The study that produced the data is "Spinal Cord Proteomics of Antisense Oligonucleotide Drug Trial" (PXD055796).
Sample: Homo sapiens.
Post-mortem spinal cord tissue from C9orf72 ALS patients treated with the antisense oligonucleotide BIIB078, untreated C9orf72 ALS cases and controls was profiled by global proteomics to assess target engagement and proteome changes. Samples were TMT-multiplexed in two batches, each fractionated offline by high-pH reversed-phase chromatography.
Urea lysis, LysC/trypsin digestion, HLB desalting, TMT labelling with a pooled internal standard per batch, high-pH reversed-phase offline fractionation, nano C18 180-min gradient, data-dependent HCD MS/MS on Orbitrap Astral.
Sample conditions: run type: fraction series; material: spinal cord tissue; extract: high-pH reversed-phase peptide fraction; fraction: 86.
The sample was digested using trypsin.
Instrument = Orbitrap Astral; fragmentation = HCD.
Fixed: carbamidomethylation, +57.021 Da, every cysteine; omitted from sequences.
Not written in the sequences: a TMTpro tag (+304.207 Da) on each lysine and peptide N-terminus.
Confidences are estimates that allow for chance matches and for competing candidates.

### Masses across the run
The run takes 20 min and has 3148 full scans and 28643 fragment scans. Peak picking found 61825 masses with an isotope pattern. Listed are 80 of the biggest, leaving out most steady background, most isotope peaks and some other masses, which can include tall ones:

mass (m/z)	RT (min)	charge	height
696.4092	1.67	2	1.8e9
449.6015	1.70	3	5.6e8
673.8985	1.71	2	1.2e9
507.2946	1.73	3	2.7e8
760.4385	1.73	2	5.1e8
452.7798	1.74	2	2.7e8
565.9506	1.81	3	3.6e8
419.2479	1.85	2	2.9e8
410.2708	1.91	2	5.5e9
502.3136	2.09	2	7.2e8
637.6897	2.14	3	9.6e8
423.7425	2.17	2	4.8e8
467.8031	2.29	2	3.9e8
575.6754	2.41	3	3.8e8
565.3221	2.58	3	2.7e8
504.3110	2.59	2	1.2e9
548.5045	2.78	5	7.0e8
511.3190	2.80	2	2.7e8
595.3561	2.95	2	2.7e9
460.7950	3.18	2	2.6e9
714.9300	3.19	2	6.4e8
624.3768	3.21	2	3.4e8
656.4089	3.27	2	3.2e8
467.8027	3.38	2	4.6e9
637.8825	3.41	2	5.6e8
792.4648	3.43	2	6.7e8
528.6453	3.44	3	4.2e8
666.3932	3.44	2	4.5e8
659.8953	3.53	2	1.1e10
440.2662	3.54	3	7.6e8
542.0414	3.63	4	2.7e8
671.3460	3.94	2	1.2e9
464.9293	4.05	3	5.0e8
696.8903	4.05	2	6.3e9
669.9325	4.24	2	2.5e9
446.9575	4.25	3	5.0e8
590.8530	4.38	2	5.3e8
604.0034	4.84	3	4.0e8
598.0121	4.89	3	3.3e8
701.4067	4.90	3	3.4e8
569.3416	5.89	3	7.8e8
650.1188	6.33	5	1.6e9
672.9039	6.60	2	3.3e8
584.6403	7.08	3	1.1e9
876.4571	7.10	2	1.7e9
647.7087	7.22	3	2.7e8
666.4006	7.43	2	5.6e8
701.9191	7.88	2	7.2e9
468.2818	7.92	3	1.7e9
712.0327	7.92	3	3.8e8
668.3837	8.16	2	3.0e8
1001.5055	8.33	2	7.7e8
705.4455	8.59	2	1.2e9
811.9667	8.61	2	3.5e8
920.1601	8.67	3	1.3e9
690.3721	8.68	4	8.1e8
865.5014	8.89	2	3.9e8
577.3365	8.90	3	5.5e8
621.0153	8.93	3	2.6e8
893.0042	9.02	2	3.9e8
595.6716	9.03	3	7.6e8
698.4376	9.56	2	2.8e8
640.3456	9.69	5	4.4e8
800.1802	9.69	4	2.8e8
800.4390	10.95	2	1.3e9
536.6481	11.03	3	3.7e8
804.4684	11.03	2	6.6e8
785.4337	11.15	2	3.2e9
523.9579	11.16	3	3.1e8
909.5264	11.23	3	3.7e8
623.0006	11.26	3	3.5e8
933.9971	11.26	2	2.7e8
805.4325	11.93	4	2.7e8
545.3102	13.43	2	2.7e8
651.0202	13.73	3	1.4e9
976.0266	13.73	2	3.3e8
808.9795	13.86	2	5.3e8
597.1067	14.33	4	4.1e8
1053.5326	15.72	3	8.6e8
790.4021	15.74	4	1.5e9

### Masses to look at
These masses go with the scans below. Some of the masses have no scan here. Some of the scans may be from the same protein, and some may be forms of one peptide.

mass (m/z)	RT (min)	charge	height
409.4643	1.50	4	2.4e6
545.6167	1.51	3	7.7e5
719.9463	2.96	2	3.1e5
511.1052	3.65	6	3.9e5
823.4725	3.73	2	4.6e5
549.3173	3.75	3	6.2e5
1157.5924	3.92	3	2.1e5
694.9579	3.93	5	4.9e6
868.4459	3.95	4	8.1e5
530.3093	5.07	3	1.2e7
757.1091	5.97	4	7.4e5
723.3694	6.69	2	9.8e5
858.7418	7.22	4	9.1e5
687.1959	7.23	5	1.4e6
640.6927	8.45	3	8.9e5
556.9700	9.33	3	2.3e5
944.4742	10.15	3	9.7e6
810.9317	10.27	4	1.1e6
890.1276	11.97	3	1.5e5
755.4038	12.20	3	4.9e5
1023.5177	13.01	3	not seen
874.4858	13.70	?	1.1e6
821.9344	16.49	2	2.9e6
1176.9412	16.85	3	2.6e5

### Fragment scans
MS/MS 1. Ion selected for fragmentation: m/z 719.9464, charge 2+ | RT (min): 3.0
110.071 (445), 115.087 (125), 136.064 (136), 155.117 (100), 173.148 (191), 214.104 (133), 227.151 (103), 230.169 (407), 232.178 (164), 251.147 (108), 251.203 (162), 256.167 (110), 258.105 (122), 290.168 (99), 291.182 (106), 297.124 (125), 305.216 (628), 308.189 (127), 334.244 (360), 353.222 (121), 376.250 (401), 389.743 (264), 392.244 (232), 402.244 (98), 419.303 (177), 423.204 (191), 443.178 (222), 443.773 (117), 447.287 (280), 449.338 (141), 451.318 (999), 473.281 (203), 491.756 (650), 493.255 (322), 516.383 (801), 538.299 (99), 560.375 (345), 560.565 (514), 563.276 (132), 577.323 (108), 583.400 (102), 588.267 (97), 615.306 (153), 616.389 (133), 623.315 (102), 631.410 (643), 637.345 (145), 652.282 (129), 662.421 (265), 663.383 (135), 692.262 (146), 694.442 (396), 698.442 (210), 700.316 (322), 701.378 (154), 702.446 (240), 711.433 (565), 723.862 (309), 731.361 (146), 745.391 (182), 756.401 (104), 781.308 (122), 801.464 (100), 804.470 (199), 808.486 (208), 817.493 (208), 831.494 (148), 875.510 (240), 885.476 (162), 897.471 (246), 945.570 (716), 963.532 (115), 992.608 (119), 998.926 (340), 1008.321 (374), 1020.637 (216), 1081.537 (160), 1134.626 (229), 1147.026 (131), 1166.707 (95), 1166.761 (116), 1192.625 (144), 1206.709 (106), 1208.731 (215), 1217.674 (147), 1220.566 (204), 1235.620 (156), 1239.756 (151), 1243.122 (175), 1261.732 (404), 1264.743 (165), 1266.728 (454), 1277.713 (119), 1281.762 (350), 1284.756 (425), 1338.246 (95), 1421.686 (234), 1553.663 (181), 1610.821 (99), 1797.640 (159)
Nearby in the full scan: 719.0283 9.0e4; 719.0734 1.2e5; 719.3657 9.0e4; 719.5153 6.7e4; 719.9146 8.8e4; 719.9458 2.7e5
Fragment ions:
451.318,y1+ +K
808.486,y4+ +AER(cit)
992.608,y6+ +LA
376.250,b1+ +A
447.287,b2+ +A
560.375,b3+ +L
631.410,b4+ +A
702.446,b5+ +A
831.494,b6+ +E
711.433,parent-NH3++
305.216,tag ion
Best match: AALAAER(cit)K 90%
Source protein: Dynamin-1 (DNM1, Q05193) (or a close relative)

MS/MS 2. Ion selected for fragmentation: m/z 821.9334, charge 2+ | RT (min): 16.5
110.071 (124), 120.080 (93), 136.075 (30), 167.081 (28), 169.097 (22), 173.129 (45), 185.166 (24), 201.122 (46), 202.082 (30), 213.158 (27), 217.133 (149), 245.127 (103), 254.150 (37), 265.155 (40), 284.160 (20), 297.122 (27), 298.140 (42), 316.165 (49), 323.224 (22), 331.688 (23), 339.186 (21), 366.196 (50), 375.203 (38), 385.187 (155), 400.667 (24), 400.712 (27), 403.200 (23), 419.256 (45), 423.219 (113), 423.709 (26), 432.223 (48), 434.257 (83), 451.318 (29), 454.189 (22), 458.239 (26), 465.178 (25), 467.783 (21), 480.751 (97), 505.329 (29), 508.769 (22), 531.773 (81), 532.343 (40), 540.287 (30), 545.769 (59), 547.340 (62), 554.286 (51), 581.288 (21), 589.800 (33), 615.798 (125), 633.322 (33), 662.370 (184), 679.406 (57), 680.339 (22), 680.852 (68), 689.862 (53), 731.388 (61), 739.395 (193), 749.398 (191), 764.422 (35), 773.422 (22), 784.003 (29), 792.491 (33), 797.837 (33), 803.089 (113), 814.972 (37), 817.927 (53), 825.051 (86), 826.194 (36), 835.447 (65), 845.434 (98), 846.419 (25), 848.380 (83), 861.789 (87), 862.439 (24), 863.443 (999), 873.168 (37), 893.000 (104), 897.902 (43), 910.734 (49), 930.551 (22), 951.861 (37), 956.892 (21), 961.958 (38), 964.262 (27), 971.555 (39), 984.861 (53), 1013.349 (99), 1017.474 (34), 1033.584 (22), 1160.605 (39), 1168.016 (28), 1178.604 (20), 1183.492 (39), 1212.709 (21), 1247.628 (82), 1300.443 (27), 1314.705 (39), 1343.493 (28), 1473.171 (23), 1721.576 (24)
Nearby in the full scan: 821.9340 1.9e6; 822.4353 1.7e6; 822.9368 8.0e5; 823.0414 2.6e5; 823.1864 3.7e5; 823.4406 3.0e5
Fragment ions:
265.155,y2+ +VF
434.257,b1+ +E
547.340,b2+ +L
662.370,b3+ +D
749.398,b4+ +S
863.443,b5+ +N
1178.604,b8+ +PFA
731.388,b4-H2O+
845.434,b5-H2O+
846.419,b5-NH3+
1160.605,b8-H2O+
1247.628,b9-H2O+
835.447,a5+
316.165,int(PFA)
403.200,int(PFAS)
120.080,F immonium
Best match: ELDSNPFASLVF 99%
Source protein: Pyridoxine-5'-phosphate oxidase (PNPO, Q9NVS9)

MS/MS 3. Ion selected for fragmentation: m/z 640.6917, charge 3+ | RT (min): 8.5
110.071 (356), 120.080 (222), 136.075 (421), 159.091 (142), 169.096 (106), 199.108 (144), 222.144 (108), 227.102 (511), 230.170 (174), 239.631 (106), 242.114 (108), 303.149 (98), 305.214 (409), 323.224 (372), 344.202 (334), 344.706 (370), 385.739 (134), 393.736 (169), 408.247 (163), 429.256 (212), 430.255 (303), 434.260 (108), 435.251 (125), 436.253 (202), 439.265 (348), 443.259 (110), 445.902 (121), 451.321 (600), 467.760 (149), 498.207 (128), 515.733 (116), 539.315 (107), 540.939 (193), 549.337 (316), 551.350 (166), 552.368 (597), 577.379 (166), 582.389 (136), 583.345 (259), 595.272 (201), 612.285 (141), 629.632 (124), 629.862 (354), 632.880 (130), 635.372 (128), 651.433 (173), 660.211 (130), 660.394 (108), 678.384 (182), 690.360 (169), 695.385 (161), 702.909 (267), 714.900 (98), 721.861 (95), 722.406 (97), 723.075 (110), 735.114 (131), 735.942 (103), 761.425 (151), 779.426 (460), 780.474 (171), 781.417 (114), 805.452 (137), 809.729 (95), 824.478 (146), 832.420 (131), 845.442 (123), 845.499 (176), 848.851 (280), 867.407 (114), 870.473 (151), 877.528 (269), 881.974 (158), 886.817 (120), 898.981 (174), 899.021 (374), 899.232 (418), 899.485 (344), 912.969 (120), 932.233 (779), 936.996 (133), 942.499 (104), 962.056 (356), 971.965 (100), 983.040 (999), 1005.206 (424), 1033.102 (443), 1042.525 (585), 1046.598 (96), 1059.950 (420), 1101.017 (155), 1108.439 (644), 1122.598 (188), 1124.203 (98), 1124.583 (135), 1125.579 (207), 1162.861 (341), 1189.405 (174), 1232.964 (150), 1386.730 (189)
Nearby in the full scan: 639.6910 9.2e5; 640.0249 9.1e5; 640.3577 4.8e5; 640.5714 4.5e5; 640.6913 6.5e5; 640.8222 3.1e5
Fragment ions:
451.321,y1+ +K
552.368,y2+ +T
651.433,y3+ +V
780.474,y4+ +E
877.528,y5+ +P
439.265,y5++
436.253,b1+ +M
549.337,b2+ +L
678.384,b3+ +E
779.426,b4+ +T
942.499,b5+ +Y
761.425,b4-H2O+
136.075,Y immonium
305.214,tag ion
Best match: MLETYTPEVTK 99%
Source protein: Exportin-7 (XPO7, Q9UIA9)

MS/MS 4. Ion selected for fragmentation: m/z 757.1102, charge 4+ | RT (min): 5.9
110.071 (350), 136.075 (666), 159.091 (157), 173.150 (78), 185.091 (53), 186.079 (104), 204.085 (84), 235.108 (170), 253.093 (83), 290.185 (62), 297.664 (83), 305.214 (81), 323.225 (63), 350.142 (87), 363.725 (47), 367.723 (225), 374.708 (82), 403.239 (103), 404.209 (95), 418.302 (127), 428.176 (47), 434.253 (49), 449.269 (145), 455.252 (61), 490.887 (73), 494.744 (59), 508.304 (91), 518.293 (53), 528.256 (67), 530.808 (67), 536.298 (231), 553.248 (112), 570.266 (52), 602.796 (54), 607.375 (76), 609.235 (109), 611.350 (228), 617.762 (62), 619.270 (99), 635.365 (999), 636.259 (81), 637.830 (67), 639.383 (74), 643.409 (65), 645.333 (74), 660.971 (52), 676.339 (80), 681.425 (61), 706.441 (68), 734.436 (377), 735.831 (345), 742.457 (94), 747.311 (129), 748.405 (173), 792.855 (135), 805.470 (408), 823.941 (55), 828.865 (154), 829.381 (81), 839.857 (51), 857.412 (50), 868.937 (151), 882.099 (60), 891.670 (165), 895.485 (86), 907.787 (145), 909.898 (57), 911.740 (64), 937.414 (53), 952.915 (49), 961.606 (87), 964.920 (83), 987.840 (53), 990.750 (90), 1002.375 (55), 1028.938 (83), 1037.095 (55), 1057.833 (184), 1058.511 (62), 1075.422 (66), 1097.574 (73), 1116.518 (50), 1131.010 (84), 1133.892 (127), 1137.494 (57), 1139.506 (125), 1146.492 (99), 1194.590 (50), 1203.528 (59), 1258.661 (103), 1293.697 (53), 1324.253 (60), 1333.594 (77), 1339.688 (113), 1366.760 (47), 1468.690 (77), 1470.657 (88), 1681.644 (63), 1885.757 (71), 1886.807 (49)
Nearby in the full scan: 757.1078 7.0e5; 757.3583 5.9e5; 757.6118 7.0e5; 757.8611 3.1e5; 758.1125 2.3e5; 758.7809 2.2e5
Fragment ions:
611.350,y2+ +CK
748.405,y3+ +H
374.708,y3++
895.485,y4+ +F
528.256,y5++ +C
1333.594,y7+ +DY
1470.657,y8+ +H
735.831,y8++
490.887,y8+++
828.865,y9++ +W
964.920,y12++ +GQS
1146.492,y15++ +AYE
449.269,b2+ +GS
536.298,b3+ +S
635.365,b4+ +V
734.436,b5+ +V
805.470,b6+ +A
1097.574,b8+ +YE
1139.506,b17++
297.664,y2-NH3++
1137.494,y15-H2O++
518.293,b3-H2O+
1131.010,b17-NH3++
508.304,a3+
607.375,a4+
706.441,a5+
235.108,int(AY)
253.093,int(HD)
110.071,H immonium
136.075,Y immonium
159.091,W immonium
305.214,tag ion
Best match: GSSVVAYEGQSWHDYCFHCK 99%
Source protein: Isoform 1 of Four and a half LIM domains protein 1 (FHL1, Q13642-1) (or a close relative)

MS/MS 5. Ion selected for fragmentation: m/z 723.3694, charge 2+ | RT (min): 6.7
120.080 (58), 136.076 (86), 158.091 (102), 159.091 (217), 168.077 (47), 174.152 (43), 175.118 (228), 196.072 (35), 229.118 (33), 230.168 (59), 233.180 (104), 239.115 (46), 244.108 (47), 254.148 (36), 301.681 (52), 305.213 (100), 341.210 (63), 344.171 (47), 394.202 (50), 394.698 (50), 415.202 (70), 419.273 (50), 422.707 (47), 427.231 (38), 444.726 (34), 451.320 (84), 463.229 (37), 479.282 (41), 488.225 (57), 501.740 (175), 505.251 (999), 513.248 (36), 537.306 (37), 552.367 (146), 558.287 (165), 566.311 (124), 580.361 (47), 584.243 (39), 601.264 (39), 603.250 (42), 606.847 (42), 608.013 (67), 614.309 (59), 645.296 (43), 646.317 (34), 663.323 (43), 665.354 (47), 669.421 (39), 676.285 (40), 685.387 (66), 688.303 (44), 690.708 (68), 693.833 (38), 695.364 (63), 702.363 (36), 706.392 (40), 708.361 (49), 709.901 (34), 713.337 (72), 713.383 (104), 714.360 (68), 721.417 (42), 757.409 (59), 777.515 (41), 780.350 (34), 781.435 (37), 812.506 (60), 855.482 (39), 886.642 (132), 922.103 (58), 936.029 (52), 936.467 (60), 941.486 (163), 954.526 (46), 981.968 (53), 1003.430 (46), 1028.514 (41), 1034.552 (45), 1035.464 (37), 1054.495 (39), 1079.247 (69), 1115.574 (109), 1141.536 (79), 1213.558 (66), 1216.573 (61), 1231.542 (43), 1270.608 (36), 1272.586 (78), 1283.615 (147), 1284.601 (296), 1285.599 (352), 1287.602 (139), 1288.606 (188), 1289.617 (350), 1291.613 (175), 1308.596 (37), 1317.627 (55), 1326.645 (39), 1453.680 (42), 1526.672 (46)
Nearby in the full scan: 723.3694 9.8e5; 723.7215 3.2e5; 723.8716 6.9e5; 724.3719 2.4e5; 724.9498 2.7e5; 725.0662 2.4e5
Fragment ions:
175.118,y1+ +R
505.251,y4+ +SGW
1054.495,y9+
479.282,b2+ +SS
566.311,b3+ +S
713.383,b4+ +F
941.486,b6+ +LD
1028.514,b7+ +S
158.091,y1-NH3+
344.171,y2-NH3+
488.225,y4-NH3+
603.250,y5-NH3+
695.364,b4-H2O+
685.387,a4+
714.360,parent-H2O++
120.080,F immonium
159.091,W immonium
305.213,tag ion
Best match: SSSFLDSGWR 99%
Source protein: Phosphofurin acidic cluster sorting protein 1 (PACS1, Q6VY07)

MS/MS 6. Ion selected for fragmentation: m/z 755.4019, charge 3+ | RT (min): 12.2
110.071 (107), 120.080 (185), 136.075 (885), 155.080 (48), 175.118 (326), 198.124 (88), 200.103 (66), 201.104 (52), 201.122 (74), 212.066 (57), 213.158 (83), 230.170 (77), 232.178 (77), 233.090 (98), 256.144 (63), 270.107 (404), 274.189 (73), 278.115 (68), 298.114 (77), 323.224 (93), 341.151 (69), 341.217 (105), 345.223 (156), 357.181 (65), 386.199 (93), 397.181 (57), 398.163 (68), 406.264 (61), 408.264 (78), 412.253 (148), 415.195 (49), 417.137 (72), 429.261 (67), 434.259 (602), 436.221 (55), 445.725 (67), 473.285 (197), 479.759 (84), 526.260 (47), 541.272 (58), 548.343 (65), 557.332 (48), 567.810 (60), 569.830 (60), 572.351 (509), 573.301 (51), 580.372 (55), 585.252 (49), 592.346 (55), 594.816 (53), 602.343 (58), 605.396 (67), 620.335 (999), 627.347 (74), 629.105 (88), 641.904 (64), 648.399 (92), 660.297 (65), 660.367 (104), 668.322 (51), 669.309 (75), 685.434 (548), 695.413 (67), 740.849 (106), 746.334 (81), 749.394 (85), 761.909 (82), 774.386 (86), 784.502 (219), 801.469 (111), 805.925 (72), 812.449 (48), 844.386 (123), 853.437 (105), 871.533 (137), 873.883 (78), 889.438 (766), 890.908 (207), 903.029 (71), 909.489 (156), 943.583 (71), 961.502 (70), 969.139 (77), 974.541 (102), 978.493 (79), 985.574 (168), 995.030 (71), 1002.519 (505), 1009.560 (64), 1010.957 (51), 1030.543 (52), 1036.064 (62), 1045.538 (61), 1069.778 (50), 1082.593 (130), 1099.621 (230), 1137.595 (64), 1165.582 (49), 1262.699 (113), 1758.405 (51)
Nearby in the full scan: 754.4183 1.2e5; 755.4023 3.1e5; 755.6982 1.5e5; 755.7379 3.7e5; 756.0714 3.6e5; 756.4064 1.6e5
Fragment ions:
175.118,y1+ +R
274.189,y2+ +V
345.223,y3+ +A
473.285,y4+ +Q
572.351,y5+ +V
685.434,y6+ +I
784.502,y7+ +V
871.533,y8+ +S
985.574,y9+ +N
1099.621,y10+ +N
1262.699,y11+ +Y
434.259,b1+ +E
620.335,b2+ +W
889.438,b5+ +PGD
1002.519,b6+ +L
1165.582,b7+ +Y
1082.593,y10-NH3+
406.264,a1+
592.346,a2+
1137.595,a7+
749.394,parent-H2O+++
155.080,int(PG)
200.103,int(QA)
213.158,int(VI)
270.107,int(PGD)
278.115,int(YN)
341.217,int(IVQ)
412.253,int(IVQA)
415.195,int(NNSV)
660.297,int(PGDLYN)
136.075,Y immonium
Best match: EWPGDLYNNSVIVQAVR 99%
Source protein: Vacuolar protein sorting-associated protein 41 homolog (VPS41, P49754)

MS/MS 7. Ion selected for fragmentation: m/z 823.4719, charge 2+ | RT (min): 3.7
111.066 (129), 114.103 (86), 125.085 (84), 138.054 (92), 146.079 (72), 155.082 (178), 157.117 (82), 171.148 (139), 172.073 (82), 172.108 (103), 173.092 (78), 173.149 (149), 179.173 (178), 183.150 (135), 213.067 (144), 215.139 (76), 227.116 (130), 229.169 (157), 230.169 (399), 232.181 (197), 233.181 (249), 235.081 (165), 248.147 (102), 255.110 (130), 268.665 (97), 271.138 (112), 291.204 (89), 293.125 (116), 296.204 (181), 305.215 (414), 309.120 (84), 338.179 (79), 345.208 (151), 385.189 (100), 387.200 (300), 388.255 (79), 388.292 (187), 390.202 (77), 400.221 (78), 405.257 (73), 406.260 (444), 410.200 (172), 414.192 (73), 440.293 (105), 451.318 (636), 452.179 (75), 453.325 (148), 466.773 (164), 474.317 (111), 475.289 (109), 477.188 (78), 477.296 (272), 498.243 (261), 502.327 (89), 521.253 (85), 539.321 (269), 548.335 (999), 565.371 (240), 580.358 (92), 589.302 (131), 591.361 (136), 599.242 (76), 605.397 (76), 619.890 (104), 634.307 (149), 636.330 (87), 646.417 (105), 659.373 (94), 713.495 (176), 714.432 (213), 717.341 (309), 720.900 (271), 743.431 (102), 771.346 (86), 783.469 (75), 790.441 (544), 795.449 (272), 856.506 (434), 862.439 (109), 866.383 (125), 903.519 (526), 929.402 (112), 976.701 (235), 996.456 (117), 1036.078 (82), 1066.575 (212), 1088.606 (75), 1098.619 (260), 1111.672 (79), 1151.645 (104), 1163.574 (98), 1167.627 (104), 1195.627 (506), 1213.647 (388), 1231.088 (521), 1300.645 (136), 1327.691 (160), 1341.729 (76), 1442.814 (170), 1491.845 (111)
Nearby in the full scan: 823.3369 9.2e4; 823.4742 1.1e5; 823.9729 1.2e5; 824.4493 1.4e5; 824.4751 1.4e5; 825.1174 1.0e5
Fragment ions:
451.318,y1+ +K
580.358,y2+ +E
743.431,y3+ +Y
856.506,y4+ +L
1098.619,y6+ +QN
406.260,b1+ +T
477.296,b2+ +A
548.335,b3+ +A
790.441,b5+ +QN
903.519,b6+ +L
1066.575,b7+ +Y
1195.627,b8+ +E
1151.645,y7-H2O+
659.373,b4-NH3+
1167.627,a8+
271.138,int(AAQ)
305.215,tag ion
Best match: TAAQNLYEK 99%
Source protein: Apolipoprotein C-II (APOC2, P02655)

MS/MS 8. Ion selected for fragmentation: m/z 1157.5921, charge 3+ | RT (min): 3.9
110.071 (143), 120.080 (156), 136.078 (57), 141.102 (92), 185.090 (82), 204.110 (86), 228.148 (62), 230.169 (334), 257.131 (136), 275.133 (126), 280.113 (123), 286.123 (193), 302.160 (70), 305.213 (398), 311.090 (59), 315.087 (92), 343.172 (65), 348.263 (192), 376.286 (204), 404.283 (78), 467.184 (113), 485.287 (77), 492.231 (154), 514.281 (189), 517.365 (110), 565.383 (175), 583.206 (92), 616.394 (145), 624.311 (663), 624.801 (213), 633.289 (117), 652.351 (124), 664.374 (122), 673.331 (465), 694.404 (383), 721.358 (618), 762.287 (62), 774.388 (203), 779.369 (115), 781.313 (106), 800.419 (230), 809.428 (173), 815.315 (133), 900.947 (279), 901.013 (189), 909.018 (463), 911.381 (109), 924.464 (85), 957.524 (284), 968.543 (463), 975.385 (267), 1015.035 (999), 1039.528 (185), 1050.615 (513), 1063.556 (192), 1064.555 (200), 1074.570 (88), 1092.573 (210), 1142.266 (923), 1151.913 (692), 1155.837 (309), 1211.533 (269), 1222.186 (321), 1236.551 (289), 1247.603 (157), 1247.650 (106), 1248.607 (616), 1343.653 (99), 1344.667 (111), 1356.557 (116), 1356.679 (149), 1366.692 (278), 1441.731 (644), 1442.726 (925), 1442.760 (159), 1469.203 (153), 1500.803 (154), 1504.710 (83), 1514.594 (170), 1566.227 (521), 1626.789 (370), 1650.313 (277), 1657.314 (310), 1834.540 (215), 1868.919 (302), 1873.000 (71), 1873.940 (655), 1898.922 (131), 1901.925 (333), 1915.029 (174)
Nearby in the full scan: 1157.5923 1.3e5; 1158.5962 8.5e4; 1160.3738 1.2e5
Fragment ions:
694.404,y3+ +ENK
809.428,y4+ +D
924.464,y5+ +D
1247.603,y8+ +PPE
624.311,y8++
1344.667,y9+ +P
1441.731,y10+ +P
721.358,y10++
404.283,b1+ +V
517.365,b2+ +I
1092.573,b6+
1366.692,b8+ +HH
957.524,b10++ +KD
1015.035,b11++ +D
1063.556,b12++ +P
1074.570,b6-H2O+
376.286,a1+
633.289,int(PPPPED)
800.419,int(HKDD)
110.071,H immonium
305.213,tag ion
1248.607,y8+ iso1
1442.726,y10+ iso1
Best match: VIQWCTHHKDDPPPPEDDENK at M+1 99%
Source protein: S-phase kinase-associated protein 1 (SKP1, P63208)

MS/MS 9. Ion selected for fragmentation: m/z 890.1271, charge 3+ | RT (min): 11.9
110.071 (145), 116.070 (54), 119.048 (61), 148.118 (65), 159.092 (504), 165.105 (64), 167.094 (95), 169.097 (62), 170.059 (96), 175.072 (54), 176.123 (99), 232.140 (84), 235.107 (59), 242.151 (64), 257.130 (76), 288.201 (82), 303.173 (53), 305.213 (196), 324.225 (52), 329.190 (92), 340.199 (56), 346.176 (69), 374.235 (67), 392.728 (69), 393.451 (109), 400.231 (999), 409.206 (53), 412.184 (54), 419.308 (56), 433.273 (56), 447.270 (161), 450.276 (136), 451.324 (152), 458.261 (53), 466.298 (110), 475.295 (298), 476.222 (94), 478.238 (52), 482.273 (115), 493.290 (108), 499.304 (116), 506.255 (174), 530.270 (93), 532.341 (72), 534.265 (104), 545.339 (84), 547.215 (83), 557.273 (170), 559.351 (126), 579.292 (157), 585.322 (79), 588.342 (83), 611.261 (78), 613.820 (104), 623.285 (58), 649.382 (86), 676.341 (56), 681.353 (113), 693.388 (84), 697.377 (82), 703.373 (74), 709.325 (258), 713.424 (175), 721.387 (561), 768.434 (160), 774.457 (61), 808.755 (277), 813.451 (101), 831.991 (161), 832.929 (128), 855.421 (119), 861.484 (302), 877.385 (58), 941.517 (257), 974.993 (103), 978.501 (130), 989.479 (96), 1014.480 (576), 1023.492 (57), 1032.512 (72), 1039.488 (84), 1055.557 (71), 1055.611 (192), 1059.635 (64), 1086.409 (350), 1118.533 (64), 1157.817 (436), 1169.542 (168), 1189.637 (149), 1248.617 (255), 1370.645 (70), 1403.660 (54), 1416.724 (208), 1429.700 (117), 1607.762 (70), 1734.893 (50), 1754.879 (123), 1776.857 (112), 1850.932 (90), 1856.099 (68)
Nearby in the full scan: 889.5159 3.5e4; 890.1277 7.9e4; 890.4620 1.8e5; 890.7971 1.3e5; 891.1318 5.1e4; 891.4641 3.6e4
Fragment ions:
232.140,y2+ +GR
303.173,y3+ +A
400.231,y4+ +P
499.304,y5+ +V
813.451,y8+ +VQS
941.517,y9+ +Q
1850.932,y17+
493.290,b2+ +ST
721.387,b4+ +PM
482.273,y5-NH3+
703.373,b4-H2O+
693.388,a4+
409.206,int(PPVD)
159.092,W immonium
305.213,tag ion
Best match: STPMPPPVDDSWLQVQSVPAGR 90%
Source protein: Dynamin-1 (DNM1, Q05193)

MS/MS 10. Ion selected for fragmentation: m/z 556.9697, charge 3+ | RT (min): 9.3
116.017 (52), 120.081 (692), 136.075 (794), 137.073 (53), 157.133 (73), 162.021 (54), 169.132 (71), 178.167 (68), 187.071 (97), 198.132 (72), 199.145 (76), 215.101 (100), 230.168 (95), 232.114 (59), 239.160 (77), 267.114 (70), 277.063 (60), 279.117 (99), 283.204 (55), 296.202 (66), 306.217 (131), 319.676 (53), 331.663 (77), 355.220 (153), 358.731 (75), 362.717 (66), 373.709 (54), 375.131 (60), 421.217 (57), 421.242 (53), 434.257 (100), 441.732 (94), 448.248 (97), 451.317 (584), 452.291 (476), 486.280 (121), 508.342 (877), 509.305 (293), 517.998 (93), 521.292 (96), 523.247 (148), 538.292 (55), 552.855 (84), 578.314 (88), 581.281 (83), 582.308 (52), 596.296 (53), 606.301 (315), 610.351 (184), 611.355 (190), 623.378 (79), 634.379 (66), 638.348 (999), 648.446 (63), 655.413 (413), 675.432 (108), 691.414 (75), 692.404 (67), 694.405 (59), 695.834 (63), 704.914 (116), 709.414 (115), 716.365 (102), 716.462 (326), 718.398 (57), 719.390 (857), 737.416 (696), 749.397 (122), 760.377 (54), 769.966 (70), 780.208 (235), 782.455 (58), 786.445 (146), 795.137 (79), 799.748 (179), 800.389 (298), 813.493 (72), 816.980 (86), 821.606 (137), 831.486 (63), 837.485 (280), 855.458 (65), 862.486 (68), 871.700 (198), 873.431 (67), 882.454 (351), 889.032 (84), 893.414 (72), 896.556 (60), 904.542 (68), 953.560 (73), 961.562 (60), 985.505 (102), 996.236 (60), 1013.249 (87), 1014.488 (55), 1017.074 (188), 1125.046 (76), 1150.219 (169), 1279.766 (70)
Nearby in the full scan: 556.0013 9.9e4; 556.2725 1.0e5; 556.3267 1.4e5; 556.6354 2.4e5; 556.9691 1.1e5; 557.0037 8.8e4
Fragment ions:
451.317,y1+ +K
508.342,y2+ +G
655.413,y3+ +F
786.445,y4+ +M
606.301,b3+ +DGE
719.390,b4+ +L
882.454,b5+ +Y
578.314,a3+
120.081,F immonium
136.075,Y immonium
Best match: DGELYMFGK at M+1 99%
Source protein: E3 ubiquitin-protein ligase MYCBP2 (MYCBP2, O75592)

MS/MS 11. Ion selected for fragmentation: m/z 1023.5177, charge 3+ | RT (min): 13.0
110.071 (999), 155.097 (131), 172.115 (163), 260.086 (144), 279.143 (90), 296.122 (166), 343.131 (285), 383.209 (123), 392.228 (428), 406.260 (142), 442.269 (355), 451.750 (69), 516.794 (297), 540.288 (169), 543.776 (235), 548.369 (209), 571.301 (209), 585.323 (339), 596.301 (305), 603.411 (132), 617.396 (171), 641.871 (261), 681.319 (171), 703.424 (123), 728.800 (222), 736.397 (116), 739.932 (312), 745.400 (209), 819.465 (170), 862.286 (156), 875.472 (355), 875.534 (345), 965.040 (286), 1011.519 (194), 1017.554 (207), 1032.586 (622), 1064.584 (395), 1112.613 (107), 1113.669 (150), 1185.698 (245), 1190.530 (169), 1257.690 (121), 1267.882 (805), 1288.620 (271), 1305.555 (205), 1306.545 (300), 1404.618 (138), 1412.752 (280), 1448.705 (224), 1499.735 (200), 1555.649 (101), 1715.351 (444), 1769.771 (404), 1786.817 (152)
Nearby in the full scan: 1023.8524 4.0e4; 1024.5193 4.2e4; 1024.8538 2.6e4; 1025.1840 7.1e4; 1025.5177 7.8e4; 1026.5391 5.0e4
Fragment ions:
1190.530,y11+
1305.555,y12+ +D
1404.618,y13+ +V
1786.817,y16+ +PVW
406.260,b1+ +T
703.424,b4+ +PLS
1032.586,b7+ +DTL
585.323,b8++ +H
641.871,b9++ +L
739.932,b11++ +PV
1769.771,y16-NH3+
383.209,int(PVW)
110.071,H immonium
Best match: TPLSDTLHLPVWVDNDGNCAALAER 90%
Source protein: Bifunctional UDP-N-acetylglucosamine 2-epimerase/N-acetylmannosamine kinase (GNE, Q9Y223)

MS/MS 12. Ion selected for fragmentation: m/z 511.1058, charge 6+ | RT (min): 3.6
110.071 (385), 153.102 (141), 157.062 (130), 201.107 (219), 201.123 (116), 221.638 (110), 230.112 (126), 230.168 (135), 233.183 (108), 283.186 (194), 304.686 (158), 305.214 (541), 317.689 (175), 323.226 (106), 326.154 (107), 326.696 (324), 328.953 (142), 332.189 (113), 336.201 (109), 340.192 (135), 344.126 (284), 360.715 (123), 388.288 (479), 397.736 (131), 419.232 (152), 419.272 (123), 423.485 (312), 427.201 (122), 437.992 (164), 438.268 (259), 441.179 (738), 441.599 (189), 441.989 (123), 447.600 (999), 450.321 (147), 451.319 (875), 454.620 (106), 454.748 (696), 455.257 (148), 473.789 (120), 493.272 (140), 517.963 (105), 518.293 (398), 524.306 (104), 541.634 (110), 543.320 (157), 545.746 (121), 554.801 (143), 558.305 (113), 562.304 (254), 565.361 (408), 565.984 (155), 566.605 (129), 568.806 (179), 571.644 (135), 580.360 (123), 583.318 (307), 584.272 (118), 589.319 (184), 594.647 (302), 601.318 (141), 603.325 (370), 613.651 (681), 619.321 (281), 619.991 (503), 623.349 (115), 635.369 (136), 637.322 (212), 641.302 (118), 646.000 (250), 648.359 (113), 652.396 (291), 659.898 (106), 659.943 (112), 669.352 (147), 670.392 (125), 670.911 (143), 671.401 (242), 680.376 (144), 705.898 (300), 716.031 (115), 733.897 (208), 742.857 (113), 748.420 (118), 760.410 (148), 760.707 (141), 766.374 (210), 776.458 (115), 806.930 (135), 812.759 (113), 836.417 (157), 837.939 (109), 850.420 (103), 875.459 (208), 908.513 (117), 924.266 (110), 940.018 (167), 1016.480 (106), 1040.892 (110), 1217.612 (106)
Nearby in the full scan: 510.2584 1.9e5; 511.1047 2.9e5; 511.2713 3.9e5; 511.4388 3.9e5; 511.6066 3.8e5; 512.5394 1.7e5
Fragment ions:
451.319,y1+ +K
565.361,y2+ +N
283.186,y2++
652.396,y3+ +S
326.696,y3++
554.801,y7++
603.325,y8++ +P
221.638,b1++ +H
543.320,b2+ +T
680.376,b3+ +H
454.748,b5++ +ID
670.911,b6++ +K
447.600,b6+++
518.293,b8+++ +PD
571.644,b9+++ +C
766.374,b15+++
635.369,y3-NH3+
326.154,int(PPM)
344.126,int(PMD)
441.179,int(PPMD)
760.410,int(DKPD)
110.071,H immonium
305.214,tag ion
Best match: HTHIDKPDCSGPPMDISNK 99%
Source protein: Transmembrane 9 superfamily member 2 (TM9SF2, Q99805)

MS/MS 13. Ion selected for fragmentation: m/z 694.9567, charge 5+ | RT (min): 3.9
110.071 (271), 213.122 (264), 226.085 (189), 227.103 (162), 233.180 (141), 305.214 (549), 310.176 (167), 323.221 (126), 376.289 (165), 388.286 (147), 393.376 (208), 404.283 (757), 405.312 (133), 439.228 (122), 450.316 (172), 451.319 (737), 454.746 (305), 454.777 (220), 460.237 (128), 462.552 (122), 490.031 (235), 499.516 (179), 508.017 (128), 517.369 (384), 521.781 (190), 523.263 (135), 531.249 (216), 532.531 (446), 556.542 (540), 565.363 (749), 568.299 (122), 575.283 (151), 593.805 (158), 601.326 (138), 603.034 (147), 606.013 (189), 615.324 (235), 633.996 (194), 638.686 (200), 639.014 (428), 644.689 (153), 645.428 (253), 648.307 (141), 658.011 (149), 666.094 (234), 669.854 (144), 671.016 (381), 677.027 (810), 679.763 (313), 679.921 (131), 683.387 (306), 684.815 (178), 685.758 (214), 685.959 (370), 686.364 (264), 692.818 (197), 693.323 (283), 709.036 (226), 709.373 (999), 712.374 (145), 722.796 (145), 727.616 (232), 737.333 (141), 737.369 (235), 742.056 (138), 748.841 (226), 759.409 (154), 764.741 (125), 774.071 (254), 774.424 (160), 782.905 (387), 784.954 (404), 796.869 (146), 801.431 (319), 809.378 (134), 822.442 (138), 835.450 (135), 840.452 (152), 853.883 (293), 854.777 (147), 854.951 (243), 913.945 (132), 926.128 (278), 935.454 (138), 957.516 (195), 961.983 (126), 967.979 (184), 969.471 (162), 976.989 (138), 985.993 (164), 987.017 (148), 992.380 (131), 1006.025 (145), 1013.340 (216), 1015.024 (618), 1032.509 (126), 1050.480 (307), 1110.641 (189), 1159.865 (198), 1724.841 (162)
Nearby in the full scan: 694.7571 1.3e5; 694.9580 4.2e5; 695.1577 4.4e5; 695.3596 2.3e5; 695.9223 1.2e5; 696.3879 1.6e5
Fragment ions:
451.319,y1+ +K
565.363,y2+ +N
404.283,b1+ +V
517.369,b2+ +I
645.428,b3+ +Q
615.324,b7++
957.516,b10++ +HKD
638.686,b10+++
1015.024,b11++ +D
677.027,b11+++
709.373,b12+++ +P
774.071,b14+++ +PP
926.128,b18+++
1006.025,b11-H2O++
376.289,a1+
110.071,H immonium
305.214,tag ion
Best match: VIQWCTHHKDDPPPPEDDENK at M+1 99%
Source protein: S-phase kinase-associated protein 1 (SKP1, P63208)

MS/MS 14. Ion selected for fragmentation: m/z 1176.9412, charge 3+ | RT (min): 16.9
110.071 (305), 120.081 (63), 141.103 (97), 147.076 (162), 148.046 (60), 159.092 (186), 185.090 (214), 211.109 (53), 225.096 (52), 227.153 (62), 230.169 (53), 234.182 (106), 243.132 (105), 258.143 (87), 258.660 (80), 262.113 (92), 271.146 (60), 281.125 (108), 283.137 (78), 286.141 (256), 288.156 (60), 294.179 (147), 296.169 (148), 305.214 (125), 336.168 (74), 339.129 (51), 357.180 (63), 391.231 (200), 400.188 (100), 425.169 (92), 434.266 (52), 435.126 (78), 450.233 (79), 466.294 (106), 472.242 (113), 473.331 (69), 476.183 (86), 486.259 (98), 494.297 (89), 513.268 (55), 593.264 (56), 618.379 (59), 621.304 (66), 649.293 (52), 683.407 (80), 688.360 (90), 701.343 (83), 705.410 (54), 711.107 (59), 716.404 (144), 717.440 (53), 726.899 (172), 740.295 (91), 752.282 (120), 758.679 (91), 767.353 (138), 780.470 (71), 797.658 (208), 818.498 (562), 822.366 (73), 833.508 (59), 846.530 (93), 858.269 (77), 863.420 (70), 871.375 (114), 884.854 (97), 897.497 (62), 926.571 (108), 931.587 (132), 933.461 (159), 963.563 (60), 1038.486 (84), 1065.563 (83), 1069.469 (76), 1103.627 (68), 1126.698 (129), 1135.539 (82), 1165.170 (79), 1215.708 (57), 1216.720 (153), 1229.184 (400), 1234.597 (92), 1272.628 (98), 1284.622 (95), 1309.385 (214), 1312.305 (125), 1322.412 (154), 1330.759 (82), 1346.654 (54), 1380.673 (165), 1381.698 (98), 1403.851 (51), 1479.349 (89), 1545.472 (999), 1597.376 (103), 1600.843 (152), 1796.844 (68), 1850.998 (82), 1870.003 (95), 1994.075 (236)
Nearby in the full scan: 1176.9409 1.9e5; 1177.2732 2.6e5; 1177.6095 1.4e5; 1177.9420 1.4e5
Fragment ions:
147.076,y1+ +Q
1380.673,y12+
1796.844,y16+
618.379,b3+ +EAL
705.410,b4+ +S
818.498,b5+ +I
931.587,b6+ +I
1103.627,b8+ +GD
1216.720,b9+ +I
1330.759,b10+ +N
357.180,y3-NH3+
159.092,W immonium
305.214,tag ion
Best match: EALSIIGDINTTTVSTPMPPPVDDSWLQVQ 90%
Source protein: Dynamin-1 (DNM1, Q05193)

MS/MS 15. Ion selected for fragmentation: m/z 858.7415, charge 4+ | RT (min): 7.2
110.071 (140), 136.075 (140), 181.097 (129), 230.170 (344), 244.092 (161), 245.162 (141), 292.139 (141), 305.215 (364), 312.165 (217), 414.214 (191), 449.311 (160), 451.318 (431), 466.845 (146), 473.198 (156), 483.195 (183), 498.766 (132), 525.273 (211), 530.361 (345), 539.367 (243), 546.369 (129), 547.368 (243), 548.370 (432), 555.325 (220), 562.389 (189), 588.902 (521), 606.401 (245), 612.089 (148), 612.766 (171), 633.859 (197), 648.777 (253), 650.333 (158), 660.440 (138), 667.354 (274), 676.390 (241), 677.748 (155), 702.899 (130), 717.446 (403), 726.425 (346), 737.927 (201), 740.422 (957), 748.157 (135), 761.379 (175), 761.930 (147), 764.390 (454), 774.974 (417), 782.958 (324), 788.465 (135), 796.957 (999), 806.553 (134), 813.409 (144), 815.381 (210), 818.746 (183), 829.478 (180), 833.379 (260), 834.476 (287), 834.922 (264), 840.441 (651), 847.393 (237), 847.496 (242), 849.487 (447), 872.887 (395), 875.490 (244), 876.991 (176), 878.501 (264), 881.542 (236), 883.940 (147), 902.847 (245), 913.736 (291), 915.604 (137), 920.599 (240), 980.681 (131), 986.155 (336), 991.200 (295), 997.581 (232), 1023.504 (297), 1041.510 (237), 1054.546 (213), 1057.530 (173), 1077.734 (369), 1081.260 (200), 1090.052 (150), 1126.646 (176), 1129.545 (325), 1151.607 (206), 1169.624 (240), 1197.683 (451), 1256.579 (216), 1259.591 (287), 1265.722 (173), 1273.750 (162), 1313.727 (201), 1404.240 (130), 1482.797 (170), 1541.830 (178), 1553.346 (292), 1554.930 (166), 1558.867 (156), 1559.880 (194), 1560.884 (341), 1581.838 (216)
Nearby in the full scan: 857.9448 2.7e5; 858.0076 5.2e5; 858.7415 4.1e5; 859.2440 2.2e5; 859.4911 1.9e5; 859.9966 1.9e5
Fragment ions:
451.318,y1+ +K
548.370,y2+ +P
980.681,y3+ +K
1077.734,y4+ +P
539.367,y4++
588.902,y5++ +V
717.446,y7++ +QE
774.974,y8++ +D
555.325,b4++
676.390,b6++ +LE
740.422,b7++ +Q
796.957,b8++ +L
878.501,b9++ +Y
530.361,y2-H2O+
1169.624,b14-NH3++
1482.797,b17-NH3++
136.075,Y immonium
305.215,tag ion
Best match: KNEELEQLYQDQEVPKPK 99%
Source protein: Pyridoxine-5'-phosphate oxidase (PNPO, Q9NVS9)

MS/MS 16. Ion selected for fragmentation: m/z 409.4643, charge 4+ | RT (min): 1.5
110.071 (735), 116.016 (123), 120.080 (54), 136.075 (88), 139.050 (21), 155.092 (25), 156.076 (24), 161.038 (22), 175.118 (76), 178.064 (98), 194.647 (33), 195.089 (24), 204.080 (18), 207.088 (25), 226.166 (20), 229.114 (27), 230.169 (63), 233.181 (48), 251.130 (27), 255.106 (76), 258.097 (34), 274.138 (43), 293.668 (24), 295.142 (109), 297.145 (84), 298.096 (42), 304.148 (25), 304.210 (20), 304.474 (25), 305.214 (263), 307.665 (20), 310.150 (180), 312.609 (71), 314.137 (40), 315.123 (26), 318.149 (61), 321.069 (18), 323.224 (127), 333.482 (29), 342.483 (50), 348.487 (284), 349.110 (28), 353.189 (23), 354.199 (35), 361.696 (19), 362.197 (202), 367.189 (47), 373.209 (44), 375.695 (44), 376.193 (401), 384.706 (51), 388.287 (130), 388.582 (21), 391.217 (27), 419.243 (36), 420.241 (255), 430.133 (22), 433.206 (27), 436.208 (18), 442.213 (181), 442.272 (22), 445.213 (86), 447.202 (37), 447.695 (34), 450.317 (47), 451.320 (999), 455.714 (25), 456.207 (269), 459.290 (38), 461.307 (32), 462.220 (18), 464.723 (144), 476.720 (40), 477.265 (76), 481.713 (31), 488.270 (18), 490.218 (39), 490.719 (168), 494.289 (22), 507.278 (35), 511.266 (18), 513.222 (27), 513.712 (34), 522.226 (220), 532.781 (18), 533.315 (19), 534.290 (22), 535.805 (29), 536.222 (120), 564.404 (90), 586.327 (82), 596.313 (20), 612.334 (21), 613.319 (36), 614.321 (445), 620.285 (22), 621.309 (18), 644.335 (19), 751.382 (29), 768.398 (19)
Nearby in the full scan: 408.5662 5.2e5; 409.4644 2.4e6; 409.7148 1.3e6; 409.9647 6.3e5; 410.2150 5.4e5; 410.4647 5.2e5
Fragment ions:
451.320,y1+ +K
226.166,y1++
564.404,y2+ +L
511.266,y5++ +HCC
420.241,b1+ +D
477.265,b2+ +G
614.321,b3+ +H
307.665,b3++
751.382,b4+ +H
376.193,b4++
251.130,b4+++
456.207,b5++ +C
304.474,b5+++
536.222,b6++ +C
596.313,b3-H2O+
367.189,b4-H2O++
447.202,b5-H2O++
586.327,a3+
195.089,int(GH)
298.096,int(HC)
321.069,int(CC)
110.071,H immonium
305.214,tag ion
Best match: DGHHCCLK 99%
Source protein: Isoform 1 of Four and a half LIM domains protein 1 (FHL1, Q13642-1) (or a close relative)

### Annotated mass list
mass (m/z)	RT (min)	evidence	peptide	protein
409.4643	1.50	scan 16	DGHHCCLK	FHL1 (or a close relative)
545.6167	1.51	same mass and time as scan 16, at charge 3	DGHHCCLK	FHL1 (or a close relative)
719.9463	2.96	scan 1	AALAAER(cit)K	DNM1 (or a close relative)
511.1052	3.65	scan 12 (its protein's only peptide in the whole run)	HTHIDKPDCSGPPMDISNK	TM9SF2 (rests on one peptide)
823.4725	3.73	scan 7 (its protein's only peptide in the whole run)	TAAQNLYEK	APOC2 (rests on one peptide)
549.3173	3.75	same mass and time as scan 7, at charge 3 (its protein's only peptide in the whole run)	TAAQNLYEK	APOC2 (rests on one peptide)
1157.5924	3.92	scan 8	VIQWCTHHKDDPPPPEDDENK at M+1	SKP1
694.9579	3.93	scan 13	VIQWCTHHKDDPPPPEDDENK at M+1	SKP1
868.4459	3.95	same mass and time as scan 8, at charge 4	VIQWCTHHKDDPPPPEDDENK at M+1	SKP1
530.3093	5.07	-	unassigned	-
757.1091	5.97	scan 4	GSSVVAYEGQSWHDYCFHCK	FHL1 (or a close relative)
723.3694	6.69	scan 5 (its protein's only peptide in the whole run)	SSSFLDSGWR	PACS1 (rests on one peptide)
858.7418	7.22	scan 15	KNEELEQLYQDQEVPKPK	PNPO
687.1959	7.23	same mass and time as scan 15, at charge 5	KNEELEQLYQDQEVPKPK	PNPO
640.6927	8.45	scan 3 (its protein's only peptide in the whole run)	MLETYTPEVTK	XPO7 (rests on one peptide)
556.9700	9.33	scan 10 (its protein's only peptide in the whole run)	DGELYMFGK at M+1	MYCBP2 (rests on one peptide)
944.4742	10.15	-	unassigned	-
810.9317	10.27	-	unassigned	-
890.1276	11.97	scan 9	STPMPPPVDDSWLQVQSVPAGR	DNM1
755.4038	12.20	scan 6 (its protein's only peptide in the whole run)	EWPGDLYNNSVIVQAVR	VPS41 (rests on one peptide)
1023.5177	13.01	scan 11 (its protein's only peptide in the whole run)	TPLSDTLHLPVWVDNDGNCAALAER	GNE (rests on one peptide)
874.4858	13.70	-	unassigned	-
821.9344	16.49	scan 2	ELDSNPFASLVF	PNPO
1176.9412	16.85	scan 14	EALSIIGDINTTTVSTPMPPPVDDSWLQVQ	DNM1

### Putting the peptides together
- Scans 1, 9 and 14: 3 peptides of Dynamin-1 (DNM1, Q05193). These scans cover residues 250-257 and 737-772 of its 864 residues. 1 of the peptides could also come from a close relative.
- Scans 2 and 15: 2 peptides of Pyridoxine-5'-phosphate oxidase (PNPO, Q9NVS9). These scans cover residues 120-131 and 187-204 of its 261 residues.
- Scans 4 and 16: 2 peptides of Isoform 1 of Four and a half LIM domains protein 1 (FHL1, Q13642-1). These scans cover residues 23-30 and 234-253 of its 280 residues. Each could also come from a close relative.